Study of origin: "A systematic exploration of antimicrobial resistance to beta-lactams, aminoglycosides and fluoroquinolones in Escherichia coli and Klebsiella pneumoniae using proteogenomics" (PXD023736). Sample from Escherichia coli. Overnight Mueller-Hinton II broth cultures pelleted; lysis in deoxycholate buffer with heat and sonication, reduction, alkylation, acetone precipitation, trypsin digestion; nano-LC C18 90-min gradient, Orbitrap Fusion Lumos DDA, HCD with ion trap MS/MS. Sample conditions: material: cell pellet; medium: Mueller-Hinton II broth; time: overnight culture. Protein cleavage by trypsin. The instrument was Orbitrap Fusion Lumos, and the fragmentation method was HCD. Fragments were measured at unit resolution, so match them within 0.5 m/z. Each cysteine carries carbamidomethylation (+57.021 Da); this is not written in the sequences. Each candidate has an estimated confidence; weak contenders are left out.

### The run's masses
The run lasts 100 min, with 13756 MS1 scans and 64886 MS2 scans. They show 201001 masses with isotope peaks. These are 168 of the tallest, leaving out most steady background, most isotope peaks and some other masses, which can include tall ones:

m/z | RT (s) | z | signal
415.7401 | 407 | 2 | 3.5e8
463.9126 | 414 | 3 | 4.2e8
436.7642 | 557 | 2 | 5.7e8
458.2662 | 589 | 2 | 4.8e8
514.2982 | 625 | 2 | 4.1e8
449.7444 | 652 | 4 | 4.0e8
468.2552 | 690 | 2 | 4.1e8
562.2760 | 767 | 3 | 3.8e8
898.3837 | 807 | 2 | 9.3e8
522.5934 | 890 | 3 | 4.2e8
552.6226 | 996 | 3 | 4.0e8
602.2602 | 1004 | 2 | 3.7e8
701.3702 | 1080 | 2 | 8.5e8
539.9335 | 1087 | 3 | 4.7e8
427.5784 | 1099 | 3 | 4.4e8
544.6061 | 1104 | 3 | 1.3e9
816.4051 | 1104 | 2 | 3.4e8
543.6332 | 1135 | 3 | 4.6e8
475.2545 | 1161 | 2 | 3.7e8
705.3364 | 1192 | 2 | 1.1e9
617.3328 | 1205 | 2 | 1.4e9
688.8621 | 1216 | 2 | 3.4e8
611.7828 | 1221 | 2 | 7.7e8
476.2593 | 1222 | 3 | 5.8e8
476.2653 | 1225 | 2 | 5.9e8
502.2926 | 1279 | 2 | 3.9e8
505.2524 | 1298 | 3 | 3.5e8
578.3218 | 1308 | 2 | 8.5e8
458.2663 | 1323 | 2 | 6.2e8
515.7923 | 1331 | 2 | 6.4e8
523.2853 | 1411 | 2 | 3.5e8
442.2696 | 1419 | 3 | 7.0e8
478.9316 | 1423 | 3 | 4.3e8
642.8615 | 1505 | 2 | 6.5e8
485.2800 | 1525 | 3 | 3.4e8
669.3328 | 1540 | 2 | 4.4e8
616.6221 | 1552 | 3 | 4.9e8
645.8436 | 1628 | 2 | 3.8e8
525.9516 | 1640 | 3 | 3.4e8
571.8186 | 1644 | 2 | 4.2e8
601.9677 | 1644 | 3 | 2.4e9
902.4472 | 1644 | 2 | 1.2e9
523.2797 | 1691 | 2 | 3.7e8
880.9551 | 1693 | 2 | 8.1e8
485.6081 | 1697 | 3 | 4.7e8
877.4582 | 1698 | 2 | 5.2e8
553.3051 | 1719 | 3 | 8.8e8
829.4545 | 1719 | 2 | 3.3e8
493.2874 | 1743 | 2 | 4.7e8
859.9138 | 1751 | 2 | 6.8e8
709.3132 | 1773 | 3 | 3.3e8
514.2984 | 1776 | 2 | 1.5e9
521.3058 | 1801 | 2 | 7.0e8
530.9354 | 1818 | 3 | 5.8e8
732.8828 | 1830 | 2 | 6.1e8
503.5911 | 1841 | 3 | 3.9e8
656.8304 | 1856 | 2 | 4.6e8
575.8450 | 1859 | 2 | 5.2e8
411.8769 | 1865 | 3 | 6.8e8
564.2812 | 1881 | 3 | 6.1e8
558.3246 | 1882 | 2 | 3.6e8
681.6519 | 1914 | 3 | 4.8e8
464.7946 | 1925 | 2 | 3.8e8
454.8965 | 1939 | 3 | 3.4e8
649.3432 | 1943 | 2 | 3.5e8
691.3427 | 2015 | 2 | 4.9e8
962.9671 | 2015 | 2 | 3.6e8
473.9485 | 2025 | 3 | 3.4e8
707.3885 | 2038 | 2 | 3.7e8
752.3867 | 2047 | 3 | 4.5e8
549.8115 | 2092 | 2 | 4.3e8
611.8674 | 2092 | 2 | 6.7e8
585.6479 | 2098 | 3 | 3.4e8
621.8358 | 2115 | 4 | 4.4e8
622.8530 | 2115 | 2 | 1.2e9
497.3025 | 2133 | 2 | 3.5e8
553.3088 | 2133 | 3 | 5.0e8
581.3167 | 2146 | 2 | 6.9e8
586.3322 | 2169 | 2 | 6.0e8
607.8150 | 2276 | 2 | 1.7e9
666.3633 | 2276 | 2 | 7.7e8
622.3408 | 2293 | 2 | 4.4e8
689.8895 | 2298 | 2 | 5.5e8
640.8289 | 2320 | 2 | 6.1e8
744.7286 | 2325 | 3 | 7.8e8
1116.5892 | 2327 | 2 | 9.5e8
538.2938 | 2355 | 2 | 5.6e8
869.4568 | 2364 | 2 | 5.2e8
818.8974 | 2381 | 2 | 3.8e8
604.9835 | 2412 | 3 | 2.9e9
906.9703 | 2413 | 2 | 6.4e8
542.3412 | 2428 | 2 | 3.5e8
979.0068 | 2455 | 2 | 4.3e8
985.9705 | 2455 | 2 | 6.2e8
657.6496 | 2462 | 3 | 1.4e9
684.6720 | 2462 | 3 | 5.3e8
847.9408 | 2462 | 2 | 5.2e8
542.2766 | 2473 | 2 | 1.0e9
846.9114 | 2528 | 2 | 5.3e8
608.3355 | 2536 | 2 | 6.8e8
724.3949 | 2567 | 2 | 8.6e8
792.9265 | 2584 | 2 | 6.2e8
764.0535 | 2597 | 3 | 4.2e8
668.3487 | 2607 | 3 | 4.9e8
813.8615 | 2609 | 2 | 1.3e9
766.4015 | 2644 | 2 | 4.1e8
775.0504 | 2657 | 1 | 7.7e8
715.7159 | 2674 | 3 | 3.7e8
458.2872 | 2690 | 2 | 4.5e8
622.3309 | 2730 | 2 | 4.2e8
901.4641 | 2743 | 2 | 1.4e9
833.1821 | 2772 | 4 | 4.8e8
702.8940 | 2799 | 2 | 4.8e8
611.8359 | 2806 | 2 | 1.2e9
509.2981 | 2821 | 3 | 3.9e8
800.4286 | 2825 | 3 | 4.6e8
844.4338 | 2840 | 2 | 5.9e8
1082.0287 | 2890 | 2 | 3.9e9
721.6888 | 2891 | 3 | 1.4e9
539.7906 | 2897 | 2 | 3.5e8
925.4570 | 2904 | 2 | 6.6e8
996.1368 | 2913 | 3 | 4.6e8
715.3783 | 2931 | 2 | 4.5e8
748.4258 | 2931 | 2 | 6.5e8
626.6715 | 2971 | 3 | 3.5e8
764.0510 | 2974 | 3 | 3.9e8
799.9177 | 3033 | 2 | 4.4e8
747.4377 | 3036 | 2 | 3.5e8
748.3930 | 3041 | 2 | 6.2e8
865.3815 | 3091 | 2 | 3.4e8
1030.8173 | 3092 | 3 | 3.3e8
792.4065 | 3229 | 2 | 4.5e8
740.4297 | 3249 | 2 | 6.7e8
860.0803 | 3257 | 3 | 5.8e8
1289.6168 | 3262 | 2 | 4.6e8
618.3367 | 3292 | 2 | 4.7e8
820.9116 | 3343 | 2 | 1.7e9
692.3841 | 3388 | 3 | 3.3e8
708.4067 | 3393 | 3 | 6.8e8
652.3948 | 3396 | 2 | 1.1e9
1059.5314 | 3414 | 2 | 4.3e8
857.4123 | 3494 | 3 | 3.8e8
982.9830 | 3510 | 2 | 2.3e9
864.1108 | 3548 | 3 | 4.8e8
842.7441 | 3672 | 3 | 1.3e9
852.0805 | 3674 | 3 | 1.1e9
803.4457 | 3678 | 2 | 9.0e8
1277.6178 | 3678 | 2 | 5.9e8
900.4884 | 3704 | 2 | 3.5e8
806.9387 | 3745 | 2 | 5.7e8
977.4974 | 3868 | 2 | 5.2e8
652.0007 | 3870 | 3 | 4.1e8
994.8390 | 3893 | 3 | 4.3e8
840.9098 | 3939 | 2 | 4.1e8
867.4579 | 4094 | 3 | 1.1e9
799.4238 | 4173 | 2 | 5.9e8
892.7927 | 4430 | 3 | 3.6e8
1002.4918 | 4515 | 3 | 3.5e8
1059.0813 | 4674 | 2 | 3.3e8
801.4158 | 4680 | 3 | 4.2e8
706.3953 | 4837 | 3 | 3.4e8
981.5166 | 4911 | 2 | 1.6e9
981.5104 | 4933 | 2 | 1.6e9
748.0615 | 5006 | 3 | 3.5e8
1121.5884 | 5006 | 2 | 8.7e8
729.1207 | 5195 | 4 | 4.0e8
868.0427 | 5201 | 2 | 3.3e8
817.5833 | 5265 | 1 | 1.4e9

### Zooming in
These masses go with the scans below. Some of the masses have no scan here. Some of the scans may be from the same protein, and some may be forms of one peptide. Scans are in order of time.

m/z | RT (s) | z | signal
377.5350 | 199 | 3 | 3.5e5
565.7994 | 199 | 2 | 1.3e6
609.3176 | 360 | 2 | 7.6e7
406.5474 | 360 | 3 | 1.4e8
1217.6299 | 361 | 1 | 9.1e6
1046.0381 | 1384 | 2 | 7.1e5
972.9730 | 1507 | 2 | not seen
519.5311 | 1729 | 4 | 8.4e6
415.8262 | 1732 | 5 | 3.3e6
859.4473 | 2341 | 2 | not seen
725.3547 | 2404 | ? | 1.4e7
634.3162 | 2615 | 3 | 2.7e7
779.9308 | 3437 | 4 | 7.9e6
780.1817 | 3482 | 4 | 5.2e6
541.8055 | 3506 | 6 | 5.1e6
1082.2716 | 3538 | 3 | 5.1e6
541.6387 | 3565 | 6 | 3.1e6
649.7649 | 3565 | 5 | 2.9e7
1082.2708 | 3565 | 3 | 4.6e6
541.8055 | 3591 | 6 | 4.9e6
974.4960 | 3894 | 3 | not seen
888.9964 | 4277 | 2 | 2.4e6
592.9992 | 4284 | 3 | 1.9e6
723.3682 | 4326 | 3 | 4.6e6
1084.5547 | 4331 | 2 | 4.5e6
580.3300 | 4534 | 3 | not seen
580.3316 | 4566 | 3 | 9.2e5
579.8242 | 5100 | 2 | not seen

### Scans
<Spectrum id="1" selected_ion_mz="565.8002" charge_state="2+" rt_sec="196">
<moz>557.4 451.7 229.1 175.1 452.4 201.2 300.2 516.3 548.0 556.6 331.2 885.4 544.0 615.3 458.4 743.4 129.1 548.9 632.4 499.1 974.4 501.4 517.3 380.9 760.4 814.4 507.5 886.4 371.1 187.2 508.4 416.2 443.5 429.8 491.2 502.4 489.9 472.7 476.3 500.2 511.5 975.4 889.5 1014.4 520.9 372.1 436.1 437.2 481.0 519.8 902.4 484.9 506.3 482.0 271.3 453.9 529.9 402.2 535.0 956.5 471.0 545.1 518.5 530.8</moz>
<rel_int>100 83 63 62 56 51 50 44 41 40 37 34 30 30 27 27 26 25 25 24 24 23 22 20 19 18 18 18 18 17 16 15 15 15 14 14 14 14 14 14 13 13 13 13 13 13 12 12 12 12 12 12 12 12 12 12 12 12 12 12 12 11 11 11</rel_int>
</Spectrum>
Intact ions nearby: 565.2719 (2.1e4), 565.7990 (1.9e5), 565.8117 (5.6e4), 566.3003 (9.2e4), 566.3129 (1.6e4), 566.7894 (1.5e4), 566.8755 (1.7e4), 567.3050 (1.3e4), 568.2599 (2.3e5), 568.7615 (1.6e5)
Peak assignments:
| m/z | ion |
|---|---|
| 175.1 | y1 |
| 331.2 | y2 |
| 632.4 | y5 |
| 760.4 | y6 |
| 380.9 | y6 2+ |
| 902.4 | y8 |
| 451.7 | y8 2+ |
| 516.3 | y9 2+ |
| 229.1 | b2 |
| 300.2 | b3 |
| 371.1 | b4 |
| 956.5 | b9 |
| 615.3 | y5-NH3 |
| 743.4 | y6-NH3 |
| 814.4 | y7-NH3 |
| 885.4 | y8-NH3 |
| 1014.4 | y9-NH3 |
| 201.2 | a2 |
| 556.6 | prec-H2O 2+ |
| 886.4 | y8-NH3 isotope |
Proposed peptide: VEAAQATERR
P(correct): 99%
Source protein: Uncharacterized protein YhiI (yhiI, P37626)

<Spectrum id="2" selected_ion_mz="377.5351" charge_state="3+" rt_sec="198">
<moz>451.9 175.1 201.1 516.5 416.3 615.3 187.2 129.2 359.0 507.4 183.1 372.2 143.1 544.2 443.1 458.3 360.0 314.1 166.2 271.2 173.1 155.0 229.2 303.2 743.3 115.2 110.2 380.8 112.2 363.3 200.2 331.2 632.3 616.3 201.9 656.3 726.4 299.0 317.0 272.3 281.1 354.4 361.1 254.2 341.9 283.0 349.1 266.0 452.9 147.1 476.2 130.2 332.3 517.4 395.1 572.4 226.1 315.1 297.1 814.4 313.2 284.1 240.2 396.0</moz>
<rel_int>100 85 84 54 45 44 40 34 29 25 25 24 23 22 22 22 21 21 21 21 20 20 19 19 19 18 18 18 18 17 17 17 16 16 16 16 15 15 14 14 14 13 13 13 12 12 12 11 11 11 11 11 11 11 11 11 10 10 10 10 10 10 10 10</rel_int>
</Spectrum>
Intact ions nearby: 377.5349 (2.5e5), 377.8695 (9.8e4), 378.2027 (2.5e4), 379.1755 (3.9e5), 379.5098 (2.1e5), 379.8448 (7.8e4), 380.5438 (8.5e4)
The same neutral mass as scan 1, at another charge and at about the same time. The peaks in common include scan 1's b2, y1, y2, y5, y6 2+, y8 2+ and y9 2+.
Peak assignments:
| m/z | ion |
|---|---|
| 175.1 | y1 |
| 331.2 | y2 |
| 632.3 | y5 |
| 317.0 | y5 2+ |
| 380.8 | y6 2+ |
| 416.3 | y7 2+ |
| 451.9 | y8 2+ |
| 516.5 | y9 2+ |
| 229.2 | b2 |
| 201.1 | a2 |
Proposed peptide: VEAAQATERR
P(correct): 99%
Source protein: Uncharacterized protein YhiI (yhiI, P37626)

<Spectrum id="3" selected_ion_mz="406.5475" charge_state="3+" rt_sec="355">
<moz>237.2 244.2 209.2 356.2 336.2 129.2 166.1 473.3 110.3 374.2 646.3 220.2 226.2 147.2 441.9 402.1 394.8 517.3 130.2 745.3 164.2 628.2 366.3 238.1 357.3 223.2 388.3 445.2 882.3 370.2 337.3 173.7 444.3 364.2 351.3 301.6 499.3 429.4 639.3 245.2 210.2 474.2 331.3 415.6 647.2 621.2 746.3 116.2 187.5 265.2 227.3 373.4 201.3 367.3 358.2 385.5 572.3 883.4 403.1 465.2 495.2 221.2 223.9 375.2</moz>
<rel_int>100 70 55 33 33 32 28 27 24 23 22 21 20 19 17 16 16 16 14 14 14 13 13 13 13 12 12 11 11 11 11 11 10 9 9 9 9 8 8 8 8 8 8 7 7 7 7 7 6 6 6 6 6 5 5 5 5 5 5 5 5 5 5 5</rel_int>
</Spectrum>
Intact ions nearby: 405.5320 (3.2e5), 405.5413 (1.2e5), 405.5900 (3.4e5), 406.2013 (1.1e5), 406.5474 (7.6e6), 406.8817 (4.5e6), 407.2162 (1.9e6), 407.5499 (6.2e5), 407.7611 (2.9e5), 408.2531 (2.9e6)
Peak assignments:
| m/z | ion |
|---|---|
| 147.2 | y1 |
| 244.2 | y2 |
| 331.3 | y3 |
| 166.1 | y3 2+ |
| 388.3 | y4 |
| 517.3 | y5 |
| 646.3 | y6 |
| 745.3 | y7 |
| 373.4 | y7 2+ |
| 882.3 | y8 |
| 441.9 | y8 2+ |
| 237.2 | b2 |
| 336.2 | b3 |
| 473.3 | b4 |
| 572.3 | b5 |
| 351.3 | b6 2+ |
| 444.3 | b8 2+ |
| 129.2 | y1-H2O |
| 370.2 | y4-H2O |
| 499.3 | y5-H2O |
| 364.2 | y7-H2O 2+ |
| 209.2 | a2 |
| 445.2 | a4 |
| 474.2 | b4 isotope |
| 647.2 | y6 isotope |
| 746.3 | y7 isotope |
| 883.4 | y8 isotope |
Proposed peptide: VHVHVEEGSPK
P(correct): 99%
Source protein: Universal stress protein F (uspF, P0A4P7)

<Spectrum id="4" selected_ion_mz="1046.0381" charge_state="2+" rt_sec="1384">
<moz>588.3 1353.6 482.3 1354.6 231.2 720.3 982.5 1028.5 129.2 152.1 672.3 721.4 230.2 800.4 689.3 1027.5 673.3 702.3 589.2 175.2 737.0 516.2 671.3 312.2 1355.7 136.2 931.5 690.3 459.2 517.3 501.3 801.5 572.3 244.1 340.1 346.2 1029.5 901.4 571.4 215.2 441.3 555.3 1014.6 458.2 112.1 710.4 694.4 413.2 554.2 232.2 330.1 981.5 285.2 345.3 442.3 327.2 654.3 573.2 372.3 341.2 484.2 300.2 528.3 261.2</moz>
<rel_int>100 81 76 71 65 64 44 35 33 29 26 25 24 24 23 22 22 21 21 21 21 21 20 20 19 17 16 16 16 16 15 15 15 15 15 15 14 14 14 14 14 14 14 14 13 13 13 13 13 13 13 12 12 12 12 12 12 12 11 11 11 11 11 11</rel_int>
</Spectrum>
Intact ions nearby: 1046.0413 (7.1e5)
Peak assignments:
| m/z | ion |
|---|---|
| 175.2 | y1 |
| 501.3 | y4 |
| 588.3 | y5 |
| 800.4 | y7 |
| 901.4 | y8 |
| 1014.6 | y9 |
| 1353.6 | y12 |
| 981.5 | y17 2+ |
| 372.3 | b3 |
| 285.2 | y2-H2O |
| 484.2 | y4-NH3 |
| 720.3 | b6-H2O |
| 215.2 | a2 |
| 710.4 | a6 |
| 589.2 | y5 isotope |
| 801.5 | y7 isotope |
| 1354.6 | y12 isotope |
Proposed peptide: ELETKHPELITPDSPTQR
P(correct): 99%
Source protein: DNA ligase (ligA, Q8XBL5)

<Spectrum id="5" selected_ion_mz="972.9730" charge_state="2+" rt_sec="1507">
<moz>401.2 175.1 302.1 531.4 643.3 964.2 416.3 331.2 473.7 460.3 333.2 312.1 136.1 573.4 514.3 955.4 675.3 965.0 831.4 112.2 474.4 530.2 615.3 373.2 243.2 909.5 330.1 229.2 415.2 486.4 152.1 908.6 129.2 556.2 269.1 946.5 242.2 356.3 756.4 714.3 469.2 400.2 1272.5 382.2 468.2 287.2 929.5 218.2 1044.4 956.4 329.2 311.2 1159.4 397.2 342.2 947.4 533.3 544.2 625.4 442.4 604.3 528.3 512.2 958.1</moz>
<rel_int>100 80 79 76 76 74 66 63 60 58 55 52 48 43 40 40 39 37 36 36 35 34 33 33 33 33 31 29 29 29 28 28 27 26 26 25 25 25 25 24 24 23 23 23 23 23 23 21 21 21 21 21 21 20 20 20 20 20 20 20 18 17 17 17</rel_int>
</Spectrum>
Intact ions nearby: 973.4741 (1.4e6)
Peak assignments:
| m/z | ion |
|---|---|
| 175.1 | y1 |
| 333.2 | y3 |
| 533.3 | y5 |
| 604.3 | y6 |
| 675.3 | y7 |
| 831.4 | y8 |
| 946.5 | y9 |
| 473.7 | y9 2+ |
| 531.4 | y10 2+ |
| 129.2 | b2 |
| 242.2 | b3 |
| 329.2 | b4 |
| 400.2 | b5 |
| 528.3 | b6 |
| 229.2 | y2-NH3 |
| 929.5 | y9-NH3 |
| 1044.4 | y10-NH3 |
| 1159.4 | y11-NH3 |
| 1272.5 | y12-NH3 |
| 311.2 | b4-H2O |
| 382.2 | b5-H2O |
| 964.2 | prec-H2O 2+ |
Proposed peptide: GAISAQQLDDDRAAAESAR
P(correct): 99%
Source protein: Uncharacterized protein YhiI (yhiI, P37626)

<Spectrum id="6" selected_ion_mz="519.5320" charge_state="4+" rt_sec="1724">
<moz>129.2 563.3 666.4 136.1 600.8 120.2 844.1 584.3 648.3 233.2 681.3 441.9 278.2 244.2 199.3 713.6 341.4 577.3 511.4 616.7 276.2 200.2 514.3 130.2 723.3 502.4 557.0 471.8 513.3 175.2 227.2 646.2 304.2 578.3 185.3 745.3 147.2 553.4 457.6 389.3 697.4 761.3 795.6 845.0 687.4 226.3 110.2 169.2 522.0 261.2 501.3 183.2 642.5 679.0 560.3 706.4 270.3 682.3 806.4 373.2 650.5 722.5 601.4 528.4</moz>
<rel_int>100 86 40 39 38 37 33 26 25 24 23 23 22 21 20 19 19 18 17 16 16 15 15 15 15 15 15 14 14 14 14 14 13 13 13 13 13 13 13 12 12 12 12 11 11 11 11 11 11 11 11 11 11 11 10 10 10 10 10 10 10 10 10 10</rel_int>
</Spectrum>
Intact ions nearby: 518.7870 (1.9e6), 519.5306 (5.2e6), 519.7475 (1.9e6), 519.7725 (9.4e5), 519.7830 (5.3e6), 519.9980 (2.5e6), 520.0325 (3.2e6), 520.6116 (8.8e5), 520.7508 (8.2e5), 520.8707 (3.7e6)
Relative to scan 3, the neutral mass is about 857.48 Da heavier. Shared peaks include scan 3's y1, y2, y6 and y7.
Peak assignments:
| m/z | ion |
|---|---|
| 147.2 | y1 |
| 244.2 | y2 |
| 646.2 | y6 |
| 745.3 | y7 |
| 687.4 | y12 2+ |
| 795.6 | y14 2+ |
| 844.1 | y15 2+ |
| 600.8 | y16 3+ |
| 276.2 | b2 |
| 389.3 | b3 |
| 129.2 | y1-H2O |
| 563.3 | y15 3+ or b14 3+ |
| 110.2 | Imm-H |
| 120.2 | Imm-F |
Proposed peptide: FKLPTDRVHVHVEEGSPK
P(correct): 99%
Source protein: Universal stress protein F (uspF, P0A4P7)

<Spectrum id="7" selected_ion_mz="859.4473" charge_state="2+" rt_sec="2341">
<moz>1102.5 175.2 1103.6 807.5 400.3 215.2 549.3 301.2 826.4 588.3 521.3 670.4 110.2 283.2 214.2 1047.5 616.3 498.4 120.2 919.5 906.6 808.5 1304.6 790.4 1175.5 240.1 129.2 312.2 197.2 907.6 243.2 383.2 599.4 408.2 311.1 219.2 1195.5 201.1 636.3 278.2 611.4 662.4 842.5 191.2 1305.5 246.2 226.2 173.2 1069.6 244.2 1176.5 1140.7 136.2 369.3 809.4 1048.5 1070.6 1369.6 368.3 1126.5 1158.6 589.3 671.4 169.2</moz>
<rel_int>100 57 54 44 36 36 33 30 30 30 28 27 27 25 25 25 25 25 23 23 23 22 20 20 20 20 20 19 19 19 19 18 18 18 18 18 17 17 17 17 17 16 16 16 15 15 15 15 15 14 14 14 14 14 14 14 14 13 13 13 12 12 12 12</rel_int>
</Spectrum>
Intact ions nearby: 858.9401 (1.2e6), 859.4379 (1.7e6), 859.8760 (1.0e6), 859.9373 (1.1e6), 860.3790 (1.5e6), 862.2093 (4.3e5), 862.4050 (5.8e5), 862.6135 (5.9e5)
Peak assignments:
| m/z | ion |
|---|---|
| 175.2 | y1 |
| 246.2 | y2 |
| 549.3 | y5 |
| 662.4 | y6 |
| 790.4 | y7 |
| 919.5 | y8 |
| 1047.5 | y9 |
| 1175.5 | y10 |
| 588.3 | y10 2+ |
| 1304.6 | y11 |
| 214.2 | b2 |
| 301.2 | b3 |
| 1158.6 | y10-NH3 |
| 283.2 | b3-H2O |
| 120.2 | Imm-F |
| 1048.5 | y9 isotope |
| 1176.5 | y10 isotope |
| 1305.5 | y11 isotope |
Proposed peptide: VNSLEQQEQLGFVAR
P(correct): 99%
Source protein: DNA ligase (ligA, Q8XBL5)

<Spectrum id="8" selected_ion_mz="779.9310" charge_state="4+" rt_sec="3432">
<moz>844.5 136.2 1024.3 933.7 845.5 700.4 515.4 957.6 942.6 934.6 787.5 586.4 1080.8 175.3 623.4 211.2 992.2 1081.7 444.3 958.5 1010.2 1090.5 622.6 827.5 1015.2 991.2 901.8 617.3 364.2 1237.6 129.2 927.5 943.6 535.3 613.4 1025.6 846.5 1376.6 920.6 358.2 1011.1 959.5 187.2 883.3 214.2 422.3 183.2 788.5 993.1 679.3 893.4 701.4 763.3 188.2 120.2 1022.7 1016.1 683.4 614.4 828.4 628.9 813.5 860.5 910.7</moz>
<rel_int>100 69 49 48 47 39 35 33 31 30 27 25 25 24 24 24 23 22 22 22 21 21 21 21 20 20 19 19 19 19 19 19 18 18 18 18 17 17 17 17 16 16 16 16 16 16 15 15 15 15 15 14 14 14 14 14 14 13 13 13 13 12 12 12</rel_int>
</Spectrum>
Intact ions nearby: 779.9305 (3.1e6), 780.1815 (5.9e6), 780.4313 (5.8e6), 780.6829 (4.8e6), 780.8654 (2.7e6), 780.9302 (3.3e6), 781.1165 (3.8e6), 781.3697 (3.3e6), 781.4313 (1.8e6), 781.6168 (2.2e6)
Peak assignments:
| m/z | ion |
|---|---|
| 175.3 | y1 |
| 187.2 | y3 2+ |
| 444.3 | y4 |
| 515.4 | y5 |
| 586.4 | y6 |
| 700.4 | y7 |
| 787.5 | y8 |
| 844.5 | y9 |
| 957.6 | y10 |
| 813.5 | y23 3+ |
| 211.2 | b2 |
| 942.6 | b17 2+ |
| 1024.3 | b18 2+ |
| 1080.8 | b19 2+ |
| 827.5 | y9-NH3 |
| 933.7 | b17-H2O 2+ |
| 1015.2 | b18-H2O 2+ |
| 183.2 | a2 |
| 683.4 | y7-NH3 or b18 3+ |
| 136.2 | Imm-Y |
| 701.4 | y7 isotope |
| 788.5 | y8 isotope |
| 828.4 | y9-NH3 isotope |
| 845.5 | y9 isotope |
| 958.5 | y10 isotope |
Proposed peptide: IPAHM[Oxidation]IIIASHRPDITTYLLGSNAAAVVR
P(correct): 99%
Source protein: Universal stress protein F (uspF, P0A4P7)

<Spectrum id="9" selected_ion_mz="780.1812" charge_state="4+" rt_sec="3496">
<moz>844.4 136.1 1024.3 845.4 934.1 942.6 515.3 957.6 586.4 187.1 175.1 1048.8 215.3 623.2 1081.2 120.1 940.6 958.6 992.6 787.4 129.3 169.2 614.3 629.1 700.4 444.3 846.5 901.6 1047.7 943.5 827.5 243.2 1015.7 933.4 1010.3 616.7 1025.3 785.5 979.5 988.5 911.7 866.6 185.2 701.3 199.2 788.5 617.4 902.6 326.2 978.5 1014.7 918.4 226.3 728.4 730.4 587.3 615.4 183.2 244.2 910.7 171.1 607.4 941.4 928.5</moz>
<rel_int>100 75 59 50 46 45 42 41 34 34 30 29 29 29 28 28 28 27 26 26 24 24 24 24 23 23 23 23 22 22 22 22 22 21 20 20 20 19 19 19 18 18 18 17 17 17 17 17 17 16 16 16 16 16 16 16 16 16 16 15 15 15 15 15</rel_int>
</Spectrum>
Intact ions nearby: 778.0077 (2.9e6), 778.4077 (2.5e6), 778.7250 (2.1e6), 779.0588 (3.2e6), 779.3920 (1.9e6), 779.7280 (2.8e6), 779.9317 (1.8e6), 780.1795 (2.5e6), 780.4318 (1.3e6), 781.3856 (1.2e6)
Peak assignments:
| m/z | ion |
|---|---|
| 175.1 | y1 |
| 187.1 | y3 2+ |
| 444.3 | y4 |
| 515.3 | y5 |
| 586.4 | y6 |
| 700.4 | y7 |
| 787.4 | y8 |
| 844.4 | y9 |
| 957.6 | y10 |
| 617.4 | y12 2+ |
| 942.6 | b17 2+ |
| 1024.3 | b18 2+ |
| 183.2 | a2 |
| 136.1 | Imm-Y |
| 587.3 | y6 isotope |
| 845.4 | y9 isotope |
Proposed peptide: IPAHM[Oxidation]IIIASHRPDITTYLLGSNAAAVVR selected as M+1
P(correct): 85%
Not ruled out: something unlisted [15%]
Source protein: Universal stress protein F (uspF, P0A4P7)

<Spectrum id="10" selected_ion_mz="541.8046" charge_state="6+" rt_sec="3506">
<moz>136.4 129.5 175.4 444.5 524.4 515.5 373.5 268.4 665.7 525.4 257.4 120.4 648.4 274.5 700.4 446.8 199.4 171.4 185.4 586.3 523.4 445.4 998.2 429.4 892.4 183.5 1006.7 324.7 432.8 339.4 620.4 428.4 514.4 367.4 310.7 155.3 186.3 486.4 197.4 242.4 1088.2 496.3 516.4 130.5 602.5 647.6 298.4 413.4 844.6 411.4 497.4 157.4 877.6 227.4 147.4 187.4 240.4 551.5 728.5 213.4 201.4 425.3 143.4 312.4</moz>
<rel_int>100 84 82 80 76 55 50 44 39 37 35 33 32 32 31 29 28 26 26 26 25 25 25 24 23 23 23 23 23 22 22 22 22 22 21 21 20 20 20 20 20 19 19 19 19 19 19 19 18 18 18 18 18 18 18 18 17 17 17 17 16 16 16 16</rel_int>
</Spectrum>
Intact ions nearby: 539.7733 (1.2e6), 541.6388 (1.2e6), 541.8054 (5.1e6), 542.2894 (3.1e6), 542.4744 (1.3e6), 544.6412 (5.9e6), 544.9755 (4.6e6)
Peak assignments:
| m/z | ion |
|---|---|
| 175.4 | y1 |
| 274.5 | y2 |
| 373.5 | y3 |
| 444.5 | y4 |
| 515.5 | y5 |
| 586.3 | y6 |
| 700.4 | y7 |
| 844.6 | y9 |
| 242.4 | b2 |
| 339.4 | b3 |
| 1006.7 | b18 2+ |
| 1088.2 | b19 2+ |
| 157.4 | y1-H2O |
| 136.4 | Imm-Y |
| 445.4 | y4 isotope |
| 516.4 | y5 isotope |
Proposed peptide: KIPAHM[Oxidation]IIIASHRPDITTYLLGSNAAAVVR selected as M+1
P(correct): 40%
Not ruled out: something unlisted [60%]
Source protein: Universal stress protein F (uspF, P0A4P7), if the peptide is right

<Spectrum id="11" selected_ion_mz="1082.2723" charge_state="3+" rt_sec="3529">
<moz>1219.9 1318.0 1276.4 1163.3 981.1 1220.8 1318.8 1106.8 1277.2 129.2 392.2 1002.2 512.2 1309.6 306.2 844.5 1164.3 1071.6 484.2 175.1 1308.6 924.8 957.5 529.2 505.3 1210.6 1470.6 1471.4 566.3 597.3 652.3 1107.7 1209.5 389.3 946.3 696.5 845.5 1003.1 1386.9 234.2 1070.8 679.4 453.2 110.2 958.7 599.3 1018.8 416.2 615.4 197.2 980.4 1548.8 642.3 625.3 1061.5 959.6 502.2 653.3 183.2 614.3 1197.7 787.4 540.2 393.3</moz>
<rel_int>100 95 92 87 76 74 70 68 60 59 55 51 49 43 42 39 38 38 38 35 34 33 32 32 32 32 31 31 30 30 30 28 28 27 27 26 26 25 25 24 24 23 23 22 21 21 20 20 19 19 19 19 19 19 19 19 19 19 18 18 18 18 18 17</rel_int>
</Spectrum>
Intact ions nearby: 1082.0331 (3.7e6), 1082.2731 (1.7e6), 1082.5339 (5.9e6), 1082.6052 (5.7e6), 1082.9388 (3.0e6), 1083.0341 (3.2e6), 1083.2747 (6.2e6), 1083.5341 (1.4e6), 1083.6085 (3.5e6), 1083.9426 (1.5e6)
Against scan 8, the neutral mass is about 128.10 Da heavier. Shared peaks include that scan's y1, y8, y9 and y10.
Peak assignments:
| m/z | ion |
|---|---|
| 175.1 | y1 |
| 787.4 | y8 |
| 844.5 | y9 |
| 957.5 | y10 |
| 1070.8 | y11 |
| 1548.8 | y15 |
| 1106.8 | y21 2+ |
| 1163.3 | y22 2+ |
| 1219.9 | y23 2+ |
| 1276.4 | y24 2+ |
| 1002.2 | y28 3+ |
| 392.2 | b4-H2O |
| 110.2 | Imm-H |
| 845.5 | y9 isotope |
| 958.7 | y10 isotope |
Proposed peptide: KIPAHM[Oxidation]IIIASHRPDITTYLLGSNAAAVVR
P(correct): 90%
Source protein: Universal stress protein F (uspF, P0A4P7)

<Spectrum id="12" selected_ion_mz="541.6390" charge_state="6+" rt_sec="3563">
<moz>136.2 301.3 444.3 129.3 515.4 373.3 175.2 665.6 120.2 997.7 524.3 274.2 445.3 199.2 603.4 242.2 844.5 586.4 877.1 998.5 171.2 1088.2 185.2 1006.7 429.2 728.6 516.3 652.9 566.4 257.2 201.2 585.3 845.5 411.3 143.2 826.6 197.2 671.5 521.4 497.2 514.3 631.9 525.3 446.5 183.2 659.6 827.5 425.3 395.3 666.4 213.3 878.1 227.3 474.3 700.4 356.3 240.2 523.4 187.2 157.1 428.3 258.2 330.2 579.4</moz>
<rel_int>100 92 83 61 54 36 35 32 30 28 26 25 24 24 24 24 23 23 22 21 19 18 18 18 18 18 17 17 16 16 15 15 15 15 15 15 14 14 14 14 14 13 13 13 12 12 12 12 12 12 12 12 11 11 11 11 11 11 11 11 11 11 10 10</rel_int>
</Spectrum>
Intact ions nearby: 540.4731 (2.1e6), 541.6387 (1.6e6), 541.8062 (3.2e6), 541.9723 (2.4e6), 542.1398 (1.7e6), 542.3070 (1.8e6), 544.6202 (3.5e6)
Relative to scan 8, the neutral mass is about 128.10 Da heavier. The peaks in common include scan 8's y1, y3 2+, y4, y5, y6, y7 and y9. Shifted by that mass, divided by the ion's charge: that scan's b17 2+ to 1006.7 (b18 2+ here), b18 2+ to 1088.2 (b19 2+ here).
Peak assignments:
| m/z | ion |
|---|---|
| 175.2 | y1 |
| 274.2 | y2 |
| 373.3 | y3 |
| 187.2 | y3 2+ |
| 444.3 | y4 |
| 515.4 | y5 |
| 586.4 | y6 |
| 700.4 | y7 |
| 844.5 | y9 |
| 242.2 | b2 |
| 1006.7 | b18 2+ |
| 1088.2 | b19 2+ |
| 157.1 | y1-H2O |
| 257.2 | y2-NH3 |
| 356.3 | y3-NH3 |
| 997.7 | b18-H2O 2+ |
| 136.2 | Imm-Y |
| 445.3 | y4 isotope |
| 516.3 | y5 isotope |
| 845.5 | y9 isotope |
Proposed peptide: KIPAHM[Oxidation]IIIASHRPDITTYLLGSNAAAVVR
P(correct): 90%
Source protein: Universal stress protein F (uspF, P0A4P7)

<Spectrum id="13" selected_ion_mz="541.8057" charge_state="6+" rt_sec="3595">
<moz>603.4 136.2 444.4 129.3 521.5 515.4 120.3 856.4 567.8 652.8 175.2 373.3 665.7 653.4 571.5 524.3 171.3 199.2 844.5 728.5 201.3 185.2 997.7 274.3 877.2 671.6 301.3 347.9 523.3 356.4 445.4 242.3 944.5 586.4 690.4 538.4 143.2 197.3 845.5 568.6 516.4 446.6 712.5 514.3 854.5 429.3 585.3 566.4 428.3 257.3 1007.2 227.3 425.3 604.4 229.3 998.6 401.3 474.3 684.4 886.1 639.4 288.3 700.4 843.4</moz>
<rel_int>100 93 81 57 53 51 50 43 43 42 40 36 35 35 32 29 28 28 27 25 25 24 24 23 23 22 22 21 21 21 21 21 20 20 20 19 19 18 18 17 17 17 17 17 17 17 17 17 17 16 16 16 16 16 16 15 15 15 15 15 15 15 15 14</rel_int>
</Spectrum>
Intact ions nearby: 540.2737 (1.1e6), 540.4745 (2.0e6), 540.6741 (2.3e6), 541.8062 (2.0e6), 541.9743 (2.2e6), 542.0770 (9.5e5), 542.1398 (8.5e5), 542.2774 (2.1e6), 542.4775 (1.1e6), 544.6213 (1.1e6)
Peak assignments:
| m/z | ion |
|---|---|
| 175.2 | y1 |
| 274.3 | y2 |
| 373.3 | y3 |
| 444.4 | y4 |
| 515.4 | y5 |
| 586.4 | y6 |
| 700.4 | y7 |
| 844.5 | y9 |
| 242.3 | b2 |
| 347.9 | b6 2+ |
| 257.3 | y2-NH3 |
| 997.7 | b18-H2O 2+ |
| 136.2 | Imm-Y |
| 445.4 | y4 isotope |
| 516.4 | y5 isotope |
| 845.5 | y9 isotope |
Proposed peptide: KIPAHM[Oxidation]IIIASHRPDITTYLLGSNAAAVVR selected as M+1
P(correct): 85%
Not ruled out: something unlisted [15%]
Source protein: Universal stress protein F (uspF, P0A4P7)

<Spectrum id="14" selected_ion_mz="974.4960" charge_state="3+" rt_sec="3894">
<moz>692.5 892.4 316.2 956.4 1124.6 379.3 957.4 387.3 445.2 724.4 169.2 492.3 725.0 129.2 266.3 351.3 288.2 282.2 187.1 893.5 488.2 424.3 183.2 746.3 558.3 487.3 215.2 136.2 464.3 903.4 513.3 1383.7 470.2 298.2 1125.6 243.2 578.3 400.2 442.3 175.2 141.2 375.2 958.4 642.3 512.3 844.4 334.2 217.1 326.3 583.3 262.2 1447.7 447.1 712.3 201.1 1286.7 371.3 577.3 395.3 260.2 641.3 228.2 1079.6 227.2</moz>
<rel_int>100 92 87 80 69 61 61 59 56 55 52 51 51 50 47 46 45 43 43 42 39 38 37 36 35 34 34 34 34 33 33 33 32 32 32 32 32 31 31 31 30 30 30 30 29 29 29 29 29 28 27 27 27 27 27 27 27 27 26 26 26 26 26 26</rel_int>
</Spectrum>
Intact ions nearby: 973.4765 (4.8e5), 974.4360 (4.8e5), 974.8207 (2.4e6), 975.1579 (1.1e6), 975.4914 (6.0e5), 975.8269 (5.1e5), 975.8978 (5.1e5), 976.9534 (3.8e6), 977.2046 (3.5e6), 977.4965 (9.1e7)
Peak assignments:
| m/z | ion |
|---|---|
| 351.3 | y3 |
| 488.2 | y4 |
| 746.3 | y6 |
| 956.4 | y8 |
| 1447.7 | y13 |
| 724.4 | y13 2+ |
| 583.3 | y16 3+ |
| 187.1 | b2 |
| 129.2 | y1-H2O |
| 470.2 | y4-H2O |
| 445.2 | b4-H2O |
| 844.4 | b8-H2O |
| 1079.6 | b21-H2O 2+ |
| 334.2 | b3 or y3-NH3 |
| 577.3 | y16-H2O 3+ or y16-NH3 3+ |
| 957.4 | y8 isotope |
Proposed peptide: EGM[Oxidation]ELTQGLVTGELPPALLPIEEHGM[Oxidation]K
P(correct): 90%
Source protein: Ribosomal RNA large subunit methyltransferase I (rlmI, Q8XD85)

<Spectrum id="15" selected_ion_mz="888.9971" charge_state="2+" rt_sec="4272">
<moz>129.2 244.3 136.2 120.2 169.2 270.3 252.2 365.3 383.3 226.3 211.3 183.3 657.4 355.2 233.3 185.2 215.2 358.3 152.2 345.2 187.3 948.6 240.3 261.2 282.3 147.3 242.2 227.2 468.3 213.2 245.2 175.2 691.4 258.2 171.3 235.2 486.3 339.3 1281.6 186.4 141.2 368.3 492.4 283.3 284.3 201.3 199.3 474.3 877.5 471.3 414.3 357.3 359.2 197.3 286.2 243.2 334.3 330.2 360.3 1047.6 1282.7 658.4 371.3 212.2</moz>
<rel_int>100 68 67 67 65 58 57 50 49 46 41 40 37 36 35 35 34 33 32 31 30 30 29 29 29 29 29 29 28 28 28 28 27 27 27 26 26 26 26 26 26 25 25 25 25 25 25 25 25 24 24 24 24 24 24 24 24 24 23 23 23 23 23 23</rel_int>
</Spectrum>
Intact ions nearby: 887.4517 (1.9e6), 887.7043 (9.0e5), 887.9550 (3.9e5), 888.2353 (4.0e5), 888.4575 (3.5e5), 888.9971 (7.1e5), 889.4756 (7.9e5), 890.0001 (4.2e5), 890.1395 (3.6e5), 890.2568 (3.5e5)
Peak assignments:
| m/z | ion |
|---|---|
| 147.3 | y1 |
| 244.3 | y2 |
| 345.2 | y3 |
| 492.4 | y4 |
| 691.4 | y6 |
| 877.5 | y8 |
| 948.6 | y9 |
| 1047.6 | y10 |
| 1281.6 | y12 |
| 211.3 | b2 |
| 282.3 | b3 |
| 383.3 | b4 |
| 129.2 | y1-H2O |
| 226.3 | y2-H2O |
| 474.3 | y4-H2O |
| 365.3 | b4-H2O |
| 183.3 | a2 |
| 468.3 | a5 |
| 120.2 | Imm-F |
| 1282.7 | y12 isotope |
Proposed peptide: IPATISFVASVAQFTPK
P(correct): 99%
Source protein: Uncharacterized protein YhiI (yhiI, P37626)

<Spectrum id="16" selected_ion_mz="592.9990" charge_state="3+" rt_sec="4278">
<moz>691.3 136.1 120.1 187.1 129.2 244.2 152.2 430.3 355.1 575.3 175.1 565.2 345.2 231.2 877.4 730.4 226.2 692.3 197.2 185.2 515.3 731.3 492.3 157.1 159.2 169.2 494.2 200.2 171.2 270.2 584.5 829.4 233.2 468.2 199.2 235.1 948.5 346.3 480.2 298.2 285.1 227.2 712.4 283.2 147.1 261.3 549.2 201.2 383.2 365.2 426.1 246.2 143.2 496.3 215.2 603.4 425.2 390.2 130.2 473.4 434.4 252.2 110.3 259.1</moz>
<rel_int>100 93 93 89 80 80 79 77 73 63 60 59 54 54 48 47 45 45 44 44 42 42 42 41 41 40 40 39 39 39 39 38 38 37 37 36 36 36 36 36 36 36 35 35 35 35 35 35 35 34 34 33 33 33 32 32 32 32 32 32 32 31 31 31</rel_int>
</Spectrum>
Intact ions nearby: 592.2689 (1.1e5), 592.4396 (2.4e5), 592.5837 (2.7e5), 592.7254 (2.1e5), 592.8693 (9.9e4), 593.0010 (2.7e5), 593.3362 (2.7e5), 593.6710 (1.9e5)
The same neutral mass as scan 15, in a different charge state and at about the same time. Shared peaks include that scan's b4, y1, y2, y3, y4, y6, y8 and y9.
Peak assignments:
| m/z | ion |
|---|---|
| 147.1 | y1 |
| 244.2 | y2 |
| 345.2 | y3 |
| 492.3 | y4 |
| 691.3 | y6 |
| 877.4 | y8 |
| 948.5 | y9 |
| 383.2 | b4 |
| 496.3 | b5 |
| 730.4 | b7 |
| 829.4 | b8 |
| 494.2 | b10 2+ |
| 226.2 | y2-H2O |
| 120.1 | Imm-F |
| 692.3 | y6 isotope |
Proposed peptide: IPATISFVASVAQFTPK
P(correct): 98%
Source protein: Uncharacterized protein YhiI (yhiI, P37626)

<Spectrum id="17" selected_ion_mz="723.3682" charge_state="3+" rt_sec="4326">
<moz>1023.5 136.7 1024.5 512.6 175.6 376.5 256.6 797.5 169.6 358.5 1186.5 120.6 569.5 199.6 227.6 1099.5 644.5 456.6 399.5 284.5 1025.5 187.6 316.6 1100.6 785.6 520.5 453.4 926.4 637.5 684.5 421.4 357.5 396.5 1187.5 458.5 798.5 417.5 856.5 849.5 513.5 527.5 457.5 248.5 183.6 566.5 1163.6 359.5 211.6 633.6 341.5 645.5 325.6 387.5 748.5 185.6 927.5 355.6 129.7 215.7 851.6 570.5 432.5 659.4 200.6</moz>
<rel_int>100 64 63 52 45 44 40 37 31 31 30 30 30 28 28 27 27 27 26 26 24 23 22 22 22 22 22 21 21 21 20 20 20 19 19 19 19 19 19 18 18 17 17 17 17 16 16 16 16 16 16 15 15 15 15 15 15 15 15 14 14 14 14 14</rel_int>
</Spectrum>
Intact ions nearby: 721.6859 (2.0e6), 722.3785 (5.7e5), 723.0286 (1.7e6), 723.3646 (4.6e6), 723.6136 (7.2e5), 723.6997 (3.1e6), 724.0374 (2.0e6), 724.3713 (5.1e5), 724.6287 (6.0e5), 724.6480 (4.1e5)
Peak assignments:
| m/z | ion |
|---|---|
| 175.6 | y1 |
| 453.4 | y3 |
| 566.5 | y4 |
| 637.5 | y5 |
| 797.5 | y6 |
| 399.5 | y6 2+ |
| 926.4 | y7 |
| 1023.5 | y8 |
| 512.6 | y8 2+ |
| 1186.5 | y9 |
| 456.6 | b5 |
| 527.5 | b6 |
| 798.5 | y6 isotope |
| 927.5 | y7 isotope |
| 1024.5 | y8 isotope |
| 1187.5 | y9 isotope |
Proposed peptide: AALISALQTLYPECAIYDR
P(correct): 90%
Source protein: Ribosomal RNA large subunit methyltransferase I (rlmI, Q8XD85)

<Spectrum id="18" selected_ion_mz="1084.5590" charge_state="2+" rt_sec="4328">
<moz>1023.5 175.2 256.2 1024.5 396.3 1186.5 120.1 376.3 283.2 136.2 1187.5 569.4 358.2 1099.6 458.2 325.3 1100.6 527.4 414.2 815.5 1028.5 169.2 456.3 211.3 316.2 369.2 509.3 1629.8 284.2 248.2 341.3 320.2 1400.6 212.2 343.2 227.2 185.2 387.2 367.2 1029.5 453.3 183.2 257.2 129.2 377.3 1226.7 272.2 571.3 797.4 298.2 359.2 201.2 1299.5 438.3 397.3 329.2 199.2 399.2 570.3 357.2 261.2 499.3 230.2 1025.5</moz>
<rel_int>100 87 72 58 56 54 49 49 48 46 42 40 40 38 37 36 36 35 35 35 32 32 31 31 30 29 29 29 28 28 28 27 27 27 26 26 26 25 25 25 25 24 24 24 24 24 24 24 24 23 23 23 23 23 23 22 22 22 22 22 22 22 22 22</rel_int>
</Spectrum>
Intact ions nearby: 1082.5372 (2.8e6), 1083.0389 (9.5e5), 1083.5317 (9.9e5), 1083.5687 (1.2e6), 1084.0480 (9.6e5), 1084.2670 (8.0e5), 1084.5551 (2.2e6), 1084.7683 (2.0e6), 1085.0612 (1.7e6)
Same neutral mass as scan 17, at another charge and at about the same time. The peaks in common include scan 17's b5, b6, y1, y3, y6, y8 and y9.
Peak assignments:
| m/z | ion |
|---|---|
| 175.2 | y1 |
| 453.3 | y3 |
| 797.4 | y6 |
| 1023.5 | y8 |
| 1186.5 | y9 |
| 1299.5 | y10 |
| 1400.6 | y11 |
| 256.2 | b3 |
| 369.2 | b4 |
| 456.3 | b5 |
| 527.4 | b6 |
| 272.2 | y2-H2O |
| 438.3 | b5-H2O |
| 509.3 | b6-H2O |
| 341.3 | a4 |
| 499.3 | a6 |
| 136.2 | Imm-Y |
| 1024.5 | y8 isotope |
| 1187.5 | y9 isotope |
Proposed peptide: AALISALQTLYPECAIYDR
P(correct): 99%
Source protein: Ribosomal RNA large subunit methyltransferase I (rlmI, Q8XD85)

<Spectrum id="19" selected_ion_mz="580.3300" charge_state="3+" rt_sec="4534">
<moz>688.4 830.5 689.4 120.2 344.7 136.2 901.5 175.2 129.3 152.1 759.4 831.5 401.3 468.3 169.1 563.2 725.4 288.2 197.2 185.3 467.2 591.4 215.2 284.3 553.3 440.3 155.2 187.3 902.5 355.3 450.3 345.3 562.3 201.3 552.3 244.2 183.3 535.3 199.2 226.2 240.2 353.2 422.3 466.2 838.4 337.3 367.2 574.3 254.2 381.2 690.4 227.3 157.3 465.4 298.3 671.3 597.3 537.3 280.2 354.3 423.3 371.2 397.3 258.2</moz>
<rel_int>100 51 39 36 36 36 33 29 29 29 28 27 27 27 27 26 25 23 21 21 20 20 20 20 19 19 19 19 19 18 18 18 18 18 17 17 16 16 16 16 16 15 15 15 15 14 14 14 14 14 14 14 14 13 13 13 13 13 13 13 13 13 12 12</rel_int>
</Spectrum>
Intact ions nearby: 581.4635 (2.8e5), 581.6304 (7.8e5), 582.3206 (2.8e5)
Peak assignments:
| m/z | ion |
|---|---|
| 175.2 | y1 |
| 288.2 | y2 |
| 401.3 | y3 |
| 201.3 | y3 2+ |
| 591.4 | y4 |
| 688.4 | y5 |
| 344.7 | y5 2+ |
| 759.4 | y6 |
| 830.5 | y7 |
| 901.5 | y8 |
| 254.2 | b3 |
| 355.3 | b4 |
| 468.3 | b5 |
| 597.3 | b6 |
| 725.4 | b7 |
| 838.4 | b8 |
| 450.3 | b5-H2O |
| 440.3 | a5 |
| 689.4 | y5 isotope |
| 831.5 | y7 isotope |
| 902.5 | y8 isotope |
Proposed peptide: GPVTLEQLAAAPW[Trp->Kynurenin]ILR
P(correct): 90%
Source protein: Uncharacterized HTH-type transcriptional regulator YeiE (yeiE, P0ACR6)

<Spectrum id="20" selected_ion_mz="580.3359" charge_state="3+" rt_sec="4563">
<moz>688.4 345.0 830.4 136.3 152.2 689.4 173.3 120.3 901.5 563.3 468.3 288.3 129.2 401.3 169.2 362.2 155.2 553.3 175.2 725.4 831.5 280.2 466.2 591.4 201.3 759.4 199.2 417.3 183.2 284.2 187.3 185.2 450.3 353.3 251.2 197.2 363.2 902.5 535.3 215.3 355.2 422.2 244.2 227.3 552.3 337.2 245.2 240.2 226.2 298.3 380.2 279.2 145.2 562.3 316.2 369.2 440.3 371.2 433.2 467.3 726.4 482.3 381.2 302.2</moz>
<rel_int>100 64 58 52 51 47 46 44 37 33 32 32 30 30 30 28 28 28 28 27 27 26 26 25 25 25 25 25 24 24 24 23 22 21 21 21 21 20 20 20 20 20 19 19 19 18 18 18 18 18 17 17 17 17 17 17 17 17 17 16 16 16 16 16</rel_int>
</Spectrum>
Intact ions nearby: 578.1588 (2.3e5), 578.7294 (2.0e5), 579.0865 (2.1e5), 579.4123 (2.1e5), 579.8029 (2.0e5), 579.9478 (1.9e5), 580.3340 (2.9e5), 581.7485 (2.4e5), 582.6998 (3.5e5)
Same precursor as scan 19 and at about the same time. Shared peaks include that scan's y2, y3, y3 2+, y4, y5, y6, y7 and y8.
Peak assignments:
| m/z | ion |
|---|---|
| 175.2 | y1 |
| 288.3 | y2 |
| 401.3 | y3 |
| 201.3 | y3 2+ |
| 591.4 | y4 |
| 688.4 | y5 |
| 759.4 | y6 |
| 380.2 | y6 2+ |
| 830.4 | y7 |
| 901.5 | y8 |
| 155.2 | b2 |
| 355.2 | b4 |
| 468.3 | b5 |
| 725.4 | b7 |
| 337.2 | b4-H2O |
| 450.3 | b5-H2O |
| 226.2 | a3 |
| 440.3 | a5 |
| 689.4 | y5 isotope |
| 726.4 | b7 isotope |
| 831.5 | y7 isotope |
| 902.5 | y8 isotope |
Proposed peptide: GPVTLEQLAAAPW[Trp->Kynurenin]ILR
P(correct): 90%
Source protein: Uncharacterized HTH-type transcriptional regulator YeiE (yeiE, P0ACR6)

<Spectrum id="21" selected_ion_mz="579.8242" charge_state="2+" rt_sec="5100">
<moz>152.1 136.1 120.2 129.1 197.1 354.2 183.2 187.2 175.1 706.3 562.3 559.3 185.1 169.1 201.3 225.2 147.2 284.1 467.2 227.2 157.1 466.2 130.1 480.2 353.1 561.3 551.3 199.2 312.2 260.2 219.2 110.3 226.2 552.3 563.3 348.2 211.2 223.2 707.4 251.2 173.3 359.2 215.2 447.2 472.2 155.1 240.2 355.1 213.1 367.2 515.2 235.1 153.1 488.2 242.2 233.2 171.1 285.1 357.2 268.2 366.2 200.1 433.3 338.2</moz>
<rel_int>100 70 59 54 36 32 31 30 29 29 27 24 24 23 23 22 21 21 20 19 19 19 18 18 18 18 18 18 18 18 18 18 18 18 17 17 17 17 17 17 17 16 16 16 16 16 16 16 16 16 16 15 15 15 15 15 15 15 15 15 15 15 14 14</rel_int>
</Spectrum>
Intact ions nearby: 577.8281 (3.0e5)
Peak assignments:
| m/z | ion |
|---|---|
| 147.2 | y1 |
| 260.2 | y2 |
| 359.2 | y3 |
| 488.2 | y4 |
| 559.3 | y5 |
| 706.3 | y6 |
| 225.2 | b2 |
| 354.2 | b3 |
| 129.1 | y1-H2O |
| 242.2 | y2-H2O |
| 197.1 | a2 |
| 120.2 | Imm-F |
| 707.4 | y6 isotope |
Proposed peptide: [Gln->pyro-Glu]-QLEVFAEVLK
P(correct): 99%
Source protein: Uncharacterized HTH-type transcriptional regulator YeiE (yeiE, P0ACR6)

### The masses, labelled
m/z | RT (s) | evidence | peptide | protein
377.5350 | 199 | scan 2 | VEAAQATERR | yhiI
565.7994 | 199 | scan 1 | VEAAQATERR | yhiI
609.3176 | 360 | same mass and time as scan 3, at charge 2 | VHVHVEEGSPK | uspF
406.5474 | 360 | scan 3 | VHVHVEEGSPK | uspF
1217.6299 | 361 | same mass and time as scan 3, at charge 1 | VHVHVEEGSPK | uspF
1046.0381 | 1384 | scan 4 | ELETKHPELITPDSPTQR | ligA
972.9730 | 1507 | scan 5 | GAISAQQLDDDRAAAESAR | yhiI
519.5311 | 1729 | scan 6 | FKLPTDRVHVHVEEGSPK | uspF
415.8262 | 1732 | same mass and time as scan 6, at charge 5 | FKLPTDRVHVHVEEGSPK | uspF
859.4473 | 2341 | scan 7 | VNSLEQQEQLGFVAR | ligA
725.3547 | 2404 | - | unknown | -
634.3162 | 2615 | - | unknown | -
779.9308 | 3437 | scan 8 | IPAHM[Oxidation]IIIASHRPDITTYLLGSNAAAVVR | uspF
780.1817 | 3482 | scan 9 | IPAHM[Oxidation]IIIASHRPDITTYLLGSNAAAVVR selected as M+1 | uspF
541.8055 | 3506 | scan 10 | KIPAHM[Oxidation]IIIASHRPDITTYLLGSNAAAVVR selected as M+1 (only a guess) | uspF, if the peptide is right
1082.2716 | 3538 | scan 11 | KIPAHM[Oxidation]IIIASHRPDITTYLLGSNAAAVVR | uspF
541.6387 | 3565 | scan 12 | KIPAHM[Oxidation]IIIASHRPDITTYLLGSNAAAVVR | uspF
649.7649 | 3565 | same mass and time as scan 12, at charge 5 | KIPAHM[Oxidation]IIIASHRPDITTYLLGSNAAAVVR | uspF
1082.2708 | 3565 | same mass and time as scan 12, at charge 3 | KIPAHM[Oxidation]IIIASHRPDITTYLLGSNAAAVVR | uspF
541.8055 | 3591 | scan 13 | KIPAHM[Oxidation]IIIASHRPDITTYLLGSNAAAVVR selected as M+1 | uspF
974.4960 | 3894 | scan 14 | EGM[Oxidation]ELTQGLVTGELPPALLPIEEHGM[Oxidation]K | rlmI
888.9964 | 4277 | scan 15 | IPATISFVASVAQFTPK | yhiI
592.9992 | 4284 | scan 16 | IPATISFVASVAQFTPK | yhiI
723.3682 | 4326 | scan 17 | AALISALQTLYPECAIYDR | rlmI
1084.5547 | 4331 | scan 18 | AALISALQTLYPECAIYDR | rlmI
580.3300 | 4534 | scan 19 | GPVTLEQLAAAPW[Trp->Kynurenin]ILR | yeiE
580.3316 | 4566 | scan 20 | GPVTLEQLAAAPW[Trp->Kynurenin]ILR | yeiE
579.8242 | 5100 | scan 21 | [Gln->pyro-Glu]-QLEVFAEVLK | yeiE

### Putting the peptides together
- Scans 1, 2, 5, 15 and 16: 3 peptides of Uncharacterized protein YhiI (yhiI, P37626). These scans cover residues 146-164, 195-204 and 280-296 of its 355 residues.
- Scans 3, 6, 8, 9, 11, 12 and 13: 4 peptides of Universal stress protein F (uspF, P0A4P7). These scans cover residues 79-96 and 105-134 of its 144 residues. Scan 10 may belong here too.
- Scans 4 and 7: 2 peptides of DNA ligase (ligA, Q8XBL5). These scans cover residues 44-61 and 291-305 of its 671 residues.
- Scans 14, 17 and 18: 2 peptides of Ribosomal RNA large subunit methyltransferase I (rlmI, Q8XD85). These scans cover residues 138-156 and 165-191 of its 396 residues.
- Scans 19, 20 and 21: 2 peptides of Uncharacterized HTH-type transcriptional regulator YeiE (yeiE, P0ACR6). These scans cover residues 7-16 and 176-191 of its 293 residues.